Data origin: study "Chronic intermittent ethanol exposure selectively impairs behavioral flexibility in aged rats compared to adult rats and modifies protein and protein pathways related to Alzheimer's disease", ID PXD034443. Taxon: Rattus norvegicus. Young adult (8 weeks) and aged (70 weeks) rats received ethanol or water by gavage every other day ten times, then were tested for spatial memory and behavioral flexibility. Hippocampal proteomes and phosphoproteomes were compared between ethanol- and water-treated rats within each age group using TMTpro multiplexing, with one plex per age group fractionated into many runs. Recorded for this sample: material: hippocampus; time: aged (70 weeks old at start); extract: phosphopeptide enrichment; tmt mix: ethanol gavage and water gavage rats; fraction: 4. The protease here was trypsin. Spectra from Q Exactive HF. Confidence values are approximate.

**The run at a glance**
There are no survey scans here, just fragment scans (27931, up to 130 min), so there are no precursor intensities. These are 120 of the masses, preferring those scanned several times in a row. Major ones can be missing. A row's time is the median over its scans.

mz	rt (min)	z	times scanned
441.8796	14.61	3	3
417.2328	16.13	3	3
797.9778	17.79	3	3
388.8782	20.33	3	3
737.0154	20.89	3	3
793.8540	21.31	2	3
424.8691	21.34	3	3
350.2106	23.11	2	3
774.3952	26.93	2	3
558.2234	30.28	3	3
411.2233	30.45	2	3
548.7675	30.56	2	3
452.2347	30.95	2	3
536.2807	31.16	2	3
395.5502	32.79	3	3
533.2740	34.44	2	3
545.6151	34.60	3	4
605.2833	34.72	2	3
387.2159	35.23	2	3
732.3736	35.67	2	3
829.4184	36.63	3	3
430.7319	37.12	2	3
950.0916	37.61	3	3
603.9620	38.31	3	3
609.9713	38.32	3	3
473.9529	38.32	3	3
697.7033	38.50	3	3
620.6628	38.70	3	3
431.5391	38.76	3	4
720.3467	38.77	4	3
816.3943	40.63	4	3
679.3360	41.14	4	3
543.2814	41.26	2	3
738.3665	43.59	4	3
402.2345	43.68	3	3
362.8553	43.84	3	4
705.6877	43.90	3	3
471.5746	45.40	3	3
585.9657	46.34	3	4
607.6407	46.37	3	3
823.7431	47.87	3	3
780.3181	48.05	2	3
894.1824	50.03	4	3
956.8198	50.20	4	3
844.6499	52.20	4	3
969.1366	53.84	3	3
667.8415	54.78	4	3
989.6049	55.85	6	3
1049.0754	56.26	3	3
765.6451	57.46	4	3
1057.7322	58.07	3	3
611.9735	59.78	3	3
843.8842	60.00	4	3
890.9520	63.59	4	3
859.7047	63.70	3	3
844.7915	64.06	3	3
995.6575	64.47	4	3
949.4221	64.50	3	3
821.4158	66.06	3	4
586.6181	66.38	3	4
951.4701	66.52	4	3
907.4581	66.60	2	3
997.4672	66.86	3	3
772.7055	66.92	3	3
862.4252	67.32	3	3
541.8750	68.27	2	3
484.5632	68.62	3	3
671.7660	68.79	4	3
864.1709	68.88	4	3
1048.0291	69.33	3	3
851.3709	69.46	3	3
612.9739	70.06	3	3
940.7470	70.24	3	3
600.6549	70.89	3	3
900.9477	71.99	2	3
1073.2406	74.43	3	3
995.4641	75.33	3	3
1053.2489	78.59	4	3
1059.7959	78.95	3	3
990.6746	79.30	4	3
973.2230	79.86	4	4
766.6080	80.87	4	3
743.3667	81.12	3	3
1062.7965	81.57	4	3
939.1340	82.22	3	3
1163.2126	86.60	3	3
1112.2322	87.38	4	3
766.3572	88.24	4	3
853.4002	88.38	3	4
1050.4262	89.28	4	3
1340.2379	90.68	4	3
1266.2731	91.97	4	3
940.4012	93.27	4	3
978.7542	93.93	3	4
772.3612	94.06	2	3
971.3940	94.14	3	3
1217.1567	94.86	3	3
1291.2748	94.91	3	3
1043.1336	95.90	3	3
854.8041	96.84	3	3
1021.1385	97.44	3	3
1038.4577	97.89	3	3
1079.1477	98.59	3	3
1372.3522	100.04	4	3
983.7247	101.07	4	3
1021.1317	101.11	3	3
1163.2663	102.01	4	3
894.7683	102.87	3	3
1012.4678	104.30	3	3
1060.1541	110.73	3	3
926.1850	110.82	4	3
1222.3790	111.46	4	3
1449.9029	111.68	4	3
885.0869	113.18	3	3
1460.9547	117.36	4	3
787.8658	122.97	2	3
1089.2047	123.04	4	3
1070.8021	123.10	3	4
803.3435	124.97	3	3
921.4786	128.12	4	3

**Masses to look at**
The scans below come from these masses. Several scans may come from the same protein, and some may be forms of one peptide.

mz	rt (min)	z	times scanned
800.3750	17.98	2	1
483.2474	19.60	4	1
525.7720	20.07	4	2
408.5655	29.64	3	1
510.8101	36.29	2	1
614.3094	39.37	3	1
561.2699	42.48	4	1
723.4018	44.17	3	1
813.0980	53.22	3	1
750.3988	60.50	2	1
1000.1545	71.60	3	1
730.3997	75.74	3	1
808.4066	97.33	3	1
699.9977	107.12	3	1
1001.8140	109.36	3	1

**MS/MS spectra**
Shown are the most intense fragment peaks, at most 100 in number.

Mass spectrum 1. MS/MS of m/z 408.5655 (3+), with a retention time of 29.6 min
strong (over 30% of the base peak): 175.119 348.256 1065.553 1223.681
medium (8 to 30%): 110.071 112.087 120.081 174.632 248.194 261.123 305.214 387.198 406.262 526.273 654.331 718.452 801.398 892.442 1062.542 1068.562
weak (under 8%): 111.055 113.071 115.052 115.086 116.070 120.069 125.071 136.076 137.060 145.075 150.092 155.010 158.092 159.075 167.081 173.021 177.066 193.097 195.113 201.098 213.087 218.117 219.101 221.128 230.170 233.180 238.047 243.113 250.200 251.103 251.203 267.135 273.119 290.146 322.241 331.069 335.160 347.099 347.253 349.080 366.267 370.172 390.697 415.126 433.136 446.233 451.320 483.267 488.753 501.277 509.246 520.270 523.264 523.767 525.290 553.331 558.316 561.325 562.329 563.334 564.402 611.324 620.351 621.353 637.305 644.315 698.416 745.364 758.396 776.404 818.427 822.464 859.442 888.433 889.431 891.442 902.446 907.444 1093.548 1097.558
Peptide: [TMTpro]-TFQRPDR
Match probability: 99%
Ion assignments: {"1223.681": "parent+", "175.119": "y1+", "120.081": "immonium F", "387.198": "y3+", "406.262": "b1+", "801.398": "y6-NH3+", "112.087": "immonium R-NH3", "305.214": "intact tag", "526.273": "y4-NH3+", "654.331": "y5-NH3+", "553.331": "b2+", "525.290": "b6++", "818.427": "y6+", "158.092": "y1-NH3+", "370.172": "y3-NH3+", "273.119": "y2-NH3+", "290.146": "y2+"}

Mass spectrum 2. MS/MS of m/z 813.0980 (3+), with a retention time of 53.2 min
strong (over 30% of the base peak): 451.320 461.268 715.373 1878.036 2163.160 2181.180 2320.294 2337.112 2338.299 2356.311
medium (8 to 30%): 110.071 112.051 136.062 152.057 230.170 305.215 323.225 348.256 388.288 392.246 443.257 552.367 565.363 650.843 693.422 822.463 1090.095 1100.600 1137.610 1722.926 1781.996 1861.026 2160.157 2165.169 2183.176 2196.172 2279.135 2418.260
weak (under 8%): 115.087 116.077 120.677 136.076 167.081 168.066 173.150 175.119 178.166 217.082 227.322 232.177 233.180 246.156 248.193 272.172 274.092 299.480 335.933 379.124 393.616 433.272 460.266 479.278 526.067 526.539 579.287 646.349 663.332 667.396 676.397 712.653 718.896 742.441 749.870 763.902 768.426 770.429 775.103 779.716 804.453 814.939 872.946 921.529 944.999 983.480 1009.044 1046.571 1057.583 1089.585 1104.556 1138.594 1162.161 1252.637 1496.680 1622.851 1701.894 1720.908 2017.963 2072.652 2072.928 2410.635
Peptide: [TMTpro]-SS[Phospho]PPK[TMTpro]DSEVEQNK[TMTpro]
Match probability: 98%
Ion assignments: {"461.268": "y5++", "451.320": "y1+", "305.215": "intact tag", "693.422": "y3+", "822.463": "y4+", "1861.026": "y11-H2O+", "1137.610": "y7+", "1781.996": "y10+", "650.843": "b6++", "565.363": "y2+", "392.246": "b1+", "676.397": "y3-NH3+", "804.453": "y4-H2O+", "742.441": "int. PPK[TMTpro]D", "749.870": "b8-H2O++", "921.529": "y5+", "944.999": "b12-H3PO4++", "1252.637": "y8+"}

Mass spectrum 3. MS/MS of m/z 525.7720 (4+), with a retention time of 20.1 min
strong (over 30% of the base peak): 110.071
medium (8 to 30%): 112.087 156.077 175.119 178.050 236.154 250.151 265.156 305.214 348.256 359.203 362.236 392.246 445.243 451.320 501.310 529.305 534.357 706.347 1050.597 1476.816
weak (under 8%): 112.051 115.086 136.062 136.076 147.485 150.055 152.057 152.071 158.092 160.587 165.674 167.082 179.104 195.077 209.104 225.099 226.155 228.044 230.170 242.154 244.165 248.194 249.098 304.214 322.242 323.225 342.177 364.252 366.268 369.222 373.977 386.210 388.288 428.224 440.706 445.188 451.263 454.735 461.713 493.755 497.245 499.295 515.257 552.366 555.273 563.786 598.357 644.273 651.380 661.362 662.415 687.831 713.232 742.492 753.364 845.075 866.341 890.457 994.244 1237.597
Peptide: [TMTpro]-GHAGGSHSNQHQM[Oxidation]K[TMTpro]
Match probability: 99%
Ion assignments: {"110.071": "immonium H", "451.320": "y1+", "250.151": "b2++", "362.236": "b1+", "534.357": "y2-CH4SO+", "305.214": "intact tag", "1237.597": "b10+", "499.295": "b2+", "687.831": "b11++", "890.457": "b7-H2O+", "662.415": "y3-CH4SO+", "555.273": "b9++", "598.357": "y2+", "386.210": "b6++", "454.735": "b7++"}

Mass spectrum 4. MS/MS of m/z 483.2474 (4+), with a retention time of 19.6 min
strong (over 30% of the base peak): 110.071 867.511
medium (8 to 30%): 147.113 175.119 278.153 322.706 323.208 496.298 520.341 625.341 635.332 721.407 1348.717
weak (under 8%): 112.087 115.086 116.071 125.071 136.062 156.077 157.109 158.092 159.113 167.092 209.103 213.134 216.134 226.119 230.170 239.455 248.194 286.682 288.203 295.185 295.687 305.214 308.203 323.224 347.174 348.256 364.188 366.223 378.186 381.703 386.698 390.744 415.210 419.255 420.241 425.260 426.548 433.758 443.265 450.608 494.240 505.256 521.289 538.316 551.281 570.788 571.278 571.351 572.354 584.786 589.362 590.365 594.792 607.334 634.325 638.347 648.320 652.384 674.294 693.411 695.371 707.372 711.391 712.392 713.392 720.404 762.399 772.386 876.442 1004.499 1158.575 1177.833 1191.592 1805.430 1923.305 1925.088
Peptide: [TMTpro]-DTNHGPQNHEAHLR
Match probability: 99%
Ion assignments: {"110.071": "immonium H", "496.298": "y4+", "635.332": "b3+", "175.119": "y1+", "625.341": "y5+", "1158.575": "y10+", "420.241": "b1+", "425.260": "y3+", "762.399": "y6+", "876.442": "y7+", "607.334": "a3+", "551.281": "y9++", "415.210": "b5++", "305.214": "intact tag", "521.289": "b2+", "648.320": "y11++", "570.788": "y10-H2O++", "772.386": "b4+", "112.087": "immonium R-NH3", "378.186": "b4-NH3++", "381.703": "y6++", "386.698": "b4++", "158.092": "y1-NH3+", "584.786": "b8++", "571.278": "y10-NH3++", "494.240": "y8-NH3++", "288.203": "y2+", "1004.499": "y8+", "213.134": "y3++", "157.109": "y1-H2O+"}

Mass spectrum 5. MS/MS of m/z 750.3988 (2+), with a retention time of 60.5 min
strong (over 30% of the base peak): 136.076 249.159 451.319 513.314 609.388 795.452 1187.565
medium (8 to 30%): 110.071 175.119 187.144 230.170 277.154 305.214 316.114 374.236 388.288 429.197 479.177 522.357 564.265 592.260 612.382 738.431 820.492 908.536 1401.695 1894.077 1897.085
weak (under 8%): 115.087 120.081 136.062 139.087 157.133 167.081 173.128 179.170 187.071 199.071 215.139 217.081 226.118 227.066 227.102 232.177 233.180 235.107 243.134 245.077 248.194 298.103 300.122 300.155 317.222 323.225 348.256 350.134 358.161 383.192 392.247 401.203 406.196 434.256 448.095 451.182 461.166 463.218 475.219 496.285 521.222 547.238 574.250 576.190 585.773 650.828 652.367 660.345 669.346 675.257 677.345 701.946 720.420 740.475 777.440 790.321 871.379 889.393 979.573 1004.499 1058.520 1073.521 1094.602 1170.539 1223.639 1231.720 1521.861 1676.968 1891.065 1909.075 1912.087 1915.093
Peptide: YIEDAIGESAK[TMTpro]
Match probability: 99%
Ion assignments: {"795.452": "y5+", "249.159": "a2+", "451.319": "y1+", "136.076": "immonium Y", "609.388": "y3+", "908.536": "y6+", "522.357": "y2+", "316.114": "int. EDA", "277.154": "b2+", "738.431": "y4+", "305.214": "intact tag", "592.260": "b5+", "564.265": "a5+", "429.197": "int. IEDA", "358.161": "int. IED", "245.077": "int. ED", "521.222": "b4+", "298.103": "int. EDA-H2O", "215.139": "int. IE-CO", "979.573": "y7+", "1094.602": "y8+", "777.440": "y5-H2O+", "300.155": "int. DAI", "217.081": "int. ES", "406.196": "b3+", "1223.639": "y9+", "227.066": "int. ED-H2O", "243.134": "int. IE", "720.420": "y4-H2O+", "187.071": "int. DA", "199.071": "int. ES-H2O", "574.250": "b5-H2O+"}

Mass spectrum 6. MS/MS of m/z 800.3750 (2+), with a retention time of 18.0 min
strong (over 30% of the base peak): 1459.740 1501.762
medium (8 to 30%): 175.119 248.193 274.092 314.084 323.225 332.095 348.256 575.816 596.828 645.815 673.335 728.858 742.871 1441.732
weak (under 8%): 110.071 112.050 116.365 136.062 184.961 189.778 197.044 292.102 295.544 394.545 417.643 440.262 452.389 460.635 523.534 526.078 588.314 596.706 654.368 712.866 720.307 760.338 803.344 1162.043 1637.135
Peptide: no confident match

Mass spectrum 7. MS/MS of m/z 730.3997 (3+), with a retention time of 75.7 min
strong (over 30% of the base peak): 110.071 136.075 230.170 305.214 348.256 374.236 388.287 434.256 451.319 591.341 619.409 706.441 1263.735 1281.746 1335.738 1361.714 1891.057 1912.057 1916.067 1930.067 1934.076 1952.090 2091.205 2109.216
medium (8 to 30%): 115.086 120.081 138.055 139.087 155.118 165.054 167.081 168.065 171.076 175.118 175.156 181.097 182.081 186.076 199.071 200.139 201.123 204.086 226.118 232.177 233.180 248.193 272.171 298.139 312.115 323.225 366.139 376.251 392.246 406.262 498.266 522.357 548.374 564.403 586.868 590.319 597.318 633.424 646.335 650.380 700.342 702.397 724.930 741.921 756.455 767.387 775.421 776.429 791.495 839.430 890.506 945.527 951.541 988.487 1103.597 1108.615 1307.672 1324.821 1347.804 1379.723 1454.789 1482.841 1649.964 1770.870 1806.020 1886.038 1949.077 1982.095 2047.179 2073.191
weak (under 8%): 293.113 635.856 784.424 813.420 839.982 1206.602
Peptide: [TMTpro]-EYT[Phospho]SWK[TMTpro]SPAK[TMTpro]
Match probability: 50%
Lower-ranked matches: [TMTpro]-EYTS[Phospho]WK[TMTpro]SPAK[TMTpro] [35%]
The site of the modification is ambiguous.
Ion assignments (top candidate): {"305.214": "intact tag", "451.319": "y1+", "619.409": "y3+", "434.256": "b1+", "136.075": "immonium Y", "706.441": "y4+", "406.262": "a1+", "1324.821": "y6+", "522.357": "y2+", "597.318": "b2+", "767.387": "b4-H3PO4+"}

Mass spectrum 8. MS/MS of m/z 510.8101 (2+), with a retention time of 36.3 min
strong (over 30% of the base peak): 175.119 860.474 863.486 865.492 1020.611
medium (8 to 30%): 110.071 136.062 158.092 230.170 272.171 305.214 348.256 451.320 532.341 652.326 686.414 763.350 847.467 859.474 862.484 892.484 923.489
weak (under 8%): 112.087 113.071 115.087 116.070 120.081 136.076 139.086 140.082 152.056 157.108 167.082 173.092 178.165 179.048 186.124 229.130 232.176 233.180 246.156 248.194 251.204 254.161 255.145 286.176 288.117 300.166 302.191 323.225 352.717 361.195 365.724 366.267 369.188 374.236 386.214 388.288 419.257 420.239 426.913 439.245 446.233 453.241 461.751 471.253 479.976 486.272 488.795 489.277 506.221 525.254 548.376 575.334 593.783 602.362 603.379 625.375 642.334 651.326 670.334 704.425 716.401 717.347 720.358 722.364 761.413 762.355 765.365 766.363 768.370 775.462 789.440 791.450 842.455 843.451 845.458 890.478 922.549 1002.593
Peptide: [TMTpro]-NLATAAR
Match probability: 90%
Ion assignments: {"1020.611": "parent+", "175.119": "y1+", "686.414": "b4-H2O+", "305.214": "intact tag", "158.092": "y1-NH3+", "532.341": "b2+", "704.425": "b4+", "112.087": "immonium R-NH3", "603.379": "b3+", "229.130": "y2-NH3+", "775.462": "b5+", "419.257": "b1+", "489.277": "y5+", "246.156": "y2+", "602.362": "y6+", "300.166": "y3-NH3+", "157.108": "y1-H2O+"}

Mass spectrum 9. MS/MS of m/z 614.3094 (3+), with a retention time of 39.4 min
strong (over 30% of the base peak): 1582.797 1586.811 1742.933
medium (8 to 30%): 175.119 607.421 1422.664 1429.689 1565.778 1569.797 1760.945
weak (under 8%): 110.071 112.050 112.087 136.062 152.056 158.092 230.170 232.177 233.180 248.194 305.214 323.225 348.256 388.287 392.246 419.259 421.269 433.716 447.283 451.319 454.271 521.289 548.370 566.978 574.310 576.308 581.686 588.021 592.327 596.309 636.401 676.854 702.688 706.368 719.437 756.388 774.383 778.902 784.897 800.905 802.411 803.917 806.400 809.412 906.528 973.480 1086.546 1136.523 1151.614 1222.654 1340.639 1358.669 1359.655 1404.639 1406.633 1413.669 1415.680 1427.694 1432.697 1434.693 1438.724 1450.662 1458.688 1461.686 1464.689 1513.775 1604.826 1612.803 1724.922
Peptide: [TMTpro]-SEANMS[Phospho]TEK[TMTpro]R
Match probability: 85%
Ion assignments: {"175.119": "y1+", "607.421": "y2+", "305.214": "intact tag", "1222.654": "y8-H3PO4+", "706.368": "b4+", "521.289": "b2+", "419.259": "y4++", "592.327": "b3+", "1136.523": "b8-H3PO4+", "112.087": "immonium R-NH3", "392.246": "b1+", "906.528": "y5-H3PO4+", "1151.614": "y7-H3PO4+", "576.308": "y7-H3PO4++", "719.437": "y3-NH3+", "158.092": "y1-NH3+", "574.310": "b3-H2O+"}

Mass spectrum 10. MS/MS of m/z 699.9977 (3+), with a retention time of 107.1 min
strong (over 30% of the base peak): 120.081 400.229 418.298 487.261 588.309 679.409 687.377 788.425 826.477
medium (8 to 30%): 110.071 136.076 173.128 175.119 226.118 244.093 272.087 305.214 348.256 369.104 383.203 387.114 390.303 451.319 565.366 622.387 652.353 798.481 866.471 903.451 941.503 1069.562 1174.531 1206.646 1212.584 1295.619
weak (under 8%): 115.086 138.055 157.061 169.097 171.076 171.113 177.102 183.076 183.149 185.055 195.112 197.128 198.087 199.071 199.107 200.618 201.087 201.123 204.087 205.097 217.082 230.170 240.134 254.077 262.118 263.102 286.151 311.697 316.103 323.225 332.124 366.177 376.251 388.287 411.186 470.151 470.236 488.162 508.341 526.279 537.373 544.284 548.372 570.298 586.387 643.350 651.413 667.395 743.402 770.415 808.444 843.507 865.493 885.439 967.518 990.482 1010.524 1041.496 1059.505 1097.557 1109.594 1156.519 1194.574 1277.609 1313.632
Peptide: [TMTpro]-LFGGFN[Deamidated]S[Phospho]SDTVTSPQR
Match probability: 90%
Ion assignments: {"588.309": "y5+", "679.409": "b4+", "120.081": "immonium F", "826.477": "b5+", "788.425": "y7+", "418.298": "b1+", "687.377": "y6+", "487.261": "y4+", "400.229": "y3+", "903.451": "y8+", "622.387": "b3+", "798.481": "a5+", "565.366": "b2+", "383.203": "y3-NH3+", "175.119": "y1+", "1174.531": "y11-H3PO4+", "305.214": "intact tag", "1212.584": "b9-H3PO4+", "173.128": "int. TV-CO", "941.503": "b6+", "390.303": "a1+", "226.118": "int. PQ", "1010.524": "b7-H3PO4+", "1313.632": "b10-H3PO4+", "885.439": "y8-H2O+", "1059.505": "y10-H3PO4+", "201.123": "int. TV", "217.082": "int. DT", "990.482": "y9+", "651.413": "a4+", "470.236": "y4-NH3+", "1097.557": "b8-H3PO4+", "177.102": "int. FG-CO", "263.102": "int. FN[Deamidated]", "570.298": "y5-H2O+", "262.118": "int. FGG", "770.415": "y7-H2O+", "199.071": "int. DT-H2O", "286.151": "y2-NH3+", "205.097": "int. FG", "200.618": "y3++", "537.373": "a2+"}

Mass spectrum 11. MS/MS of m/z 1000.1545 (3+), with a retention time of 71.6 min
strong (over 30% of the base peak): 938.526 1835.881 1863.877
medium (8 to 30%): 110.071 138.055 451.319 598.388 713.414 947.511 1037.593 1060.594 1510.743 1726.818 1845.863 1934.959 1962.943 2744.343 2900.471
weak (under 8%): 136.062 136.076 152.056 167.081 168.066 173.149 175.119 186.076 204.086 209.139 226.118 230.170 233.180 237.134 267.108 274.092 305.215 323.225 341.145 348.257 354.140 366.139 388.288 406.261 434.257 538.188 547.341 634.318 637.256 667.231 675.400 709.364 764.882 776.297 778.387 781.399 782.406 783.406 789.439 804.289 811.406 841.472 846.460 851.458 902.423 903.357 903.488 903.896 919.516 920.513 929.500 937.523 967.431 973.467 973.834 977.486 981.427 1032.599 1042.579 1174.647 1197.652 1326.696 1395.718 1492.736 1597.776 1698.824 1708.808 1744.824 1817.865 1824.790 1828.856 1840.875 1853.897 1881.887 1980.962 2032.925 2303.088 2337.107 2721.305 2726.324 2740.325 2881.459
Peptide: [TMTpro]-EIQNGTLHESDS[Phospho]EHVPQDFK[TMTpro]
Match probability: 60%
Lower-ranked matches: [TMTpro]-EIQNGTLHES[Phospho]DSEHVPQDFK[TMTpro] [35%]
The site of the modification is ambiguous.
Ion assignments (top candidate): {"938.526": "y5+", "1863.877": "b14-H3PO4+", "1962.943": "b15-H3PO4+", "598.388": "y2+", "1726.818": "b13-H3PO4+", "110.071": "immonium H", "451.319": "y1+", "1060.594": "b7+", "1510.743": "b11-H2O+", "947.511": "b6+", "713.414": "y3+", "1037.593": "y6+", "1197.652": "b8+", "1326.696": "b9+", "434.257": "b1+", "2303.088": "b18-H3PO4+", "675.400": "b3+", "305.215": "intact tag", "789.439": "b4+", "1597.776": "b12-H3PO4+", "920.513": "y5-H2O+", "547.341": "b2+", "841.472": "y4+", "1395.718": "b10-H2O+", "981.427": "b14++", "1824.790": "b13+", "1042.579": "b7-H2O+", "903.896": "b13-H2O++", "209.139": "int. HV-CO", "1840.875": "y13-H3PO4+", "846.460": "b5+", "341.145": "int. PQD", "267.108": "int. HE", "237.134": "int. HV", "1174.647": "y7+", "354.140": "int. HES", "929.500": "b6-H2O+", "226.118": "int. PQ", "977.486": "y14-H3PO4++", "406.261": "a1+", "919.516": "a6+", "764.882": "b11++", "1032.599": "a7+"}

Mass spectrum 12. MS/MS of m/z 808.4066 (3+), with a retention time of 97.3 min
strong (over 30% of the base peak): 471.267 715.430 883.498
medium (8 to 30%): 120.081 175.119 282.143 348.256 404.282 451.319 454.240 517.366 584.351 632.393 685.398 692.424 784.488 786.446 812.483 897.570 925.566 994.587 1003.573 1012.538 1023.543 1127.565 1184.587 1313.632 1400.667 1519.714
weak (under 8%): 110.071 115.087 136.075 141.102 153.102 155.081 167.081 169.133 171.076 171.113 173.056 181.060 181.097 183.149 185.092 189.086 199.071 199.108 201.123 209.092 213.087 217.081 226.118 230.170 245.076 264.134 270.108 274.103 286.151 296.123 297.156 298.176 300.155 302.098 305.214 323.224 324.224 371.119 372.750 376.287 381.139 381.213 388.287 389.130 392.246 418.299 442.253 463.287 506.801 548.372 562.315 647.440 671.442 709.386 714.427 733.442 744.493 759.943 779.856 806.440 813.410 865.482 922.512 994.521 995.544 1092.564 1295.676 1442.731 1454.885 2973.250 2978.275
Peptide: [TMTpro]-VLDT[Phospho]PLSEGDEPTTLPAQR
Match probability: 99%
Ion assignments: {"715.430": "b4-H3PO4+", "883.498": "y8+", "471.267": "y4+", "812.483": "b5-H3PO4+", "632.393": "b3+", "404.282": "b1+", "1184.587": "y11+", "685.398": "y6+", "1400.667": "y13+", "517.366": "b2+", "175.119": "y1+", "584.351": "y5+", "1023.543": "b6+", "1012.538": "y9+", "786.446": "y7+", "454.240": "y4-NH3+", "1313.632": "y12+", "1127.565": "y10+", "925.566": "b6-H3PO4+", "282.143": "int. PTT-H2O", "813.410": "b4+", "305.214": "intact tag", "217.081": "int. SE", "865.482": "y8-H2O+", "181.097": "int. PT-H2O", "297.156": "int. PAQ", "376.287": "a1+", "189.086": "int. SE-CO", "389.130": "int. SEGD", "171.113": "int. PT-CO", "995.544": "a6+", "442.253": "y8++", "199.108": "int. PT", "199.071": "int. SE-H2O", "302.098": "int. EGD", "1442.731": "b11-H3PO4+", "274.103": "int. SEG", "286.151": "y2-NH3+", "298.176": "int. PLS", "1092.564": "b7-H2O+", "300.155": "int. PTT", "245.076": "int. DE", "173.056": "int. GD", "201.123": "int. LS", "994.521": "y9-H2O+"}

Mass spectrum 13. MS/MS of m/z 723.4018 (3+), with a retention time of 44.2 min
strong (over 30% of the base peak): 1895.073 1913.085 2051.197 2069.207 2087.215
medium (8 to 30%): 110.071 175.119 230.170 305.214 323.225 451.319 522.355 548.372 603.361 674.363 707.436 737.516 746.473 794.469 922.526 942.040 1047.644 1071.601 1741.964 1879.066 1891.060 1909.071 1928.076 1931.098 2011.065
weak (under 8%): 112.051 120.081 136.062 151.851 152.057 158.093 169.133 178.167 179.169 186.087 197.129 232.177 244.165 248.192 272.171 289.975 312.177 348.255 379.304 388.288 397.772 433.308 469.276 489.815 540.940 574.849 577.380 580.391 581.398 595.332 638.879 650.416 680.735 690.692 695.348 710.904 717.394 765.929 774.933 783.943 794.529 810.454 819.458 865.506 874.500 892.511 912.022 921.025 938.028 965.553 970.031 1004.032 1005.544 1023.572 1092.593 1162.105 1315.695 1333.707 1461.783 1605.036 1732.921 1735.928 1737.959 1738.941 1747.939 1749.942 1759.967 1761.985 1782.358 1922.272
Peptide: [TMTpro]-K[TMTpro]GPSS[Phospho]TGASGQAK[TMTpro]
Match probability: 95%
Ion assignments: {"451.319": "y1+", "737.516": "b1+", "522.355": "y2+", "305.214": "intact tag", "1047.644": "b5-H3PO4+", "794.469": "y5+", "922.526": "y7+", "603.361": "b7-H3PO4++", "707.436": "y4+", "638.879": "b8-H3PO4++", "865.506": "y6+", "810.454": "b12-H3PO4++", "1023.572": "y8+", "710.904": "b10-H3PO4++", "489.815": "b4++", "574.849": "b6-H3PO4++", "397.772": "b2++", "650.416": "y3+", "717.394": "parent-H2O+++", "1092.593": "y9-H3PO4+", "1333.707": "y12-H3PO4+", "774.933": "b11-H3PO4++", "433.308": "y1-H2O+"}

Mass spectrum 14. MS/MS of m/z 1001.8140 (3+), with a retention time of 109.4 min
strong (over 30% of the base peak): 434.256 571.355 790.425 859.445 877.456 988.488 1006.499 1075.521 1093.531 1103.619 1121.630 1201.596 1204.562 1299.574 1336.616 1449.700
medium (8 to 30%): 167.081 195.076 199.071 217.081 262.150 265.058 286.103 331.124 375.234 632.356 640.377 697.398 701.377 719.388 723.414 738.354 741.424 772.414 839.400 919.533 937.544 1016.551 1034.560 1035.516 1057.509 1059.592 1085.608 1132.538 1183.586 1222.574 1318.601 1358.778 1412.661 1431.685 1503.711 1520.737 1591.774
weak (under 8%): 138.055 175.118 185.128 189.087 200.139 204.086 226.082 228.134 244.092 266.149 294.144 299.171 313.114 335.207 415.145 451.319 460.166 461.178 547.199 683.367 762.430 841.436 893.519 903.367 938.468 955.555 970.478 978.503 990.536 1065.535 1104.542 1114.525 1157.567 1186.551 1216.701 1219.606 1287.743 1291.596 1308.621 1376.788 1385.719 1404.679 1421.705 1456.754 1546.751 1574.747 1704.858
Peptide: [TMTpro]-EPTSASESENIAAIPS[Phospho]PVTS[Phospho]PVLSR
Match probability: 99%
Ion assignments: {"1449.700": "b11+", "1201.596": "y11-H3PO4+", "790.425": "b5+", "1006.499": "b7+", "1336.616": "b10+", "571.355": "y5+", "434.256": "b1+", "1299.574": "y11+", "877.456": "b6+", "988.488": "b7-H2O+", "1075.521": "b8-H2O+", "859.445": "b6-H2O+", "1093.531": "b8+", "1204.562": "b9-H2O+", "1035.516": "y9+", "1222.574": "b9+", "772.414": "b5-H2O+", "937.544": "y9-H3PO4+", "632.356": "b3+", "1520.737": "b12+", "1318.601": "b10-H2O+", "719.388": "b4+", "741.424": "y7-H3PO4+", "331.124": "int. SEN", "1591.774": "b13+", "262.150": "y2+", "839.400": "y7+", "1503.711": "b12-NH3+", "217.081": "int. SE", "701.377": "b4-H2O+", "1431.685": "b11-H2O+", "199.071": "int. SE-H2O", "640.377": "y6-H3PO4+", "738.354": "y6+", "265.058": "int. PS[Phospho]", "375.234": "y3+", "1412.661": "y12+", "200.139": "int. NI-CO", "175.118": "y1+", "1456.754": "y14-H3PO4+", "1574.747": "b13-NH3+", "1065.535": "a8+", "1186.551": "y22++", "461.178": "int. PS[Phospho]PV", "1104.542": "y10-H3PO4+", "1704.858": "b14+", "228.134": "int. NI", "762.430": "a5+", "1385.719": "y13-H3PO4+", "226.082": "int. EN-H2O", "244.092": "int. EN", "1421.705": "a11+", "313.114": "int. SEN-H2O", "299.171": "int. NIA", "938.468": "y8+", "189.087": "int. TS", "978.503": "a7+", "1308.621": "a10+", "185.128": "int. IA", "460.166": "int. ESEN"}

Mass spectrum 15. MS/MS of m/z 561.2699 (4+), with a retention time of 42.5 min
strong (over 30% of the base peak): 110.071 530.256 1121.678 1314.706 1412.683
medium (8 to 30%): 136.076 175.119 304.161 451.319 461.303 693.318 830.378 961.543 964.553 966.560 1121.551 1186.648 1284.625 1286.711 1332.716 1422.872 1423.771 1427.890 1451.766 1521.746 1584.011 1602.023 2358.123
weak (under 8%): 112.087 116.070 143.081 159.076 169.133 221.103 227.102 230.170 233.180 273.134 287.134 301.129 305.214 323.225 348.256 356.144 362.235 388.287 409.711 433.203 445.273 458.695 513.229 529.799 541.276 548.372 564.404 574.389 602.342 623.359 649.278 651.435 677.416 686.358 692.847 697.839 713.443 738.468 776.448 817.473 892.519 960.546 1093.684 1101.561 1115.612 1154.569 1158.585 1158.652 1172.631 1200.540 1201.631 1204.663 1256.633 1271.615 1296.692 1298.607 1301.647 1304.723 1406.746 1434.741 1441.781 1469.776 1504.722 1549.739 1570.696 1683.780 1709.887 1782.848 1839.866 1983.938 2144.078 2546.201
Peptide: [TMTpro]-GVISDRGS[Phospho]GAQHYPEER
Match probability: 90%
Lower-ranked matches: [TMTpro]-GVIS[Phospho]DRGSGAQHYPEER [10%]
The site of the modification is ambiguous.
Ion assignments (top candidate): {"110.071": "immonium H", "530.256": "y4+", "1314.706": "b11-H3PO4+", "1412.683": "b11+", "693.318": "y5+", "136.076": "immonium Y", "304.161": "y2+", "830.378": "y6+", "175.119": "y1+", "1186.648": "b10-H3PO4+", "1451.766": "b12-H3PO4+", "1284.625": "b10+", "1521.746": "a12+", "461.303": "b2+", "1115.612": "b9-H3PO4+", "1683.780": "y15-H3PO4+", "513.229": "y4-NH3+", "305.214": "intact tag", "529.799": "b8-H3PO4++", "362.235": "b1+", "1256.633": "a10+", "1549.739": "b12+", "776.448": "b5+", "301.129": "int. HY", "227.102": "int. PE", "273.134": "int. HY-CO", "433.203": "y3+", "1570.696": "y14-H3PO4+", "112.087": "immonium R-NH3", "574.389": "b3+", "1782.848": "y16-H3PO4+", "356.144": "int. PEE", "287.134": "y2-NH3+", "697.839": "b11-H2O++"}

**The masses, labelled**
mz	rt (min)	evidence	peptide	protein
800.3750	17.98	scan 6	no label	-
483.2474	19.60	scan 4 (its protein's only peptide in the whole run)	[TMTpro]-DTNHGPQNHEAHLR	Aldh1l1 (rests on one peptide)
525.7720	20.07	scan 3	[TMTpro]-GHAGGSHSNQHQM[Oxidation]K[TMTpro]	Dtna
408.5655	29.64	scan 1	[TMTpro]-TFQRPDR	Icam5
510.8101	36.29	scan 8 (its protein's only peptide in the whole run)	[TMTpro]-NLATAAR	Vbp1 (rests on one peptide)
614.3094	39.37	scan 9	[TMTpro]-SEANMS[Phospho]TEK[TMTpro]R	Sltm
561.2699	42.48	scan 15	[TMTpro]-GVISDRGS[Phospho]GAQHYPEER (site uncertain)	Sltm
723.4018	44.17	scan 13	[TMTpro]-K[TMTpro]GPSS[Phospho]TGASGQAK[TMTpro]	Sltm
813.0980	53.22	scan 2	[TMTpro]-SS[Phospho]PPK[TMTpro]DSEVEQNK[TMTpro]	Dtna
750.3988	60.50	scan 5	YIEDAIGESAK[TMTpro]	Slc17a7
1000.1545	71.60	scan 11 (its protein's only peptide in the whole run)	[TMTpro]-EIQNGTLHESDS[Phospho]EHVPQDFK[TMTpro] (site uncertain)	Ktn1 (rests on one peptide)
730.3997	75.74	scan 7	[TMTpro]-EYT[Phospho]SWK[TMTpro]SPAK[TMTpro] (site uncertain)	Dtna
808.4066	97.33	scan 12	[TMTpro]-VLDT[Phospho]PLSEGDEPTTLPAQR	Spectrin beta chain (A6HCB4)
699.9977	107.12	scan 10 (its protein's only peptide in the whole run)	[TMTpro]-LFGGFN[Deamidated]S[Phospho]SDTVTSPQR	Src (rests on one peptide)
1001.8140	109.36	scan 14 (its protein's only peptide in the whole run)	[TMTpro]-EPTSASESENIAAIPS[Phospho]PVTS[Phospho]PVLSR	Ddhd1 (rests on one peptide)

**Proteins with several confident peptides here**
- Scans 2, 3 and 7: 3 peptides of Dystrobrevin, alpha (Dtna, A0A8I6AQU5). These scans cover residues 274-297 and 362-374 of its 780 residues.
- Scans 9, 13 and 15: 3 peptides of SAFB-like transcription modulator (Sltm, A0A0G2K904). These scans cover residues 342-354, 885-894 and 935-951 of its 1034 residues.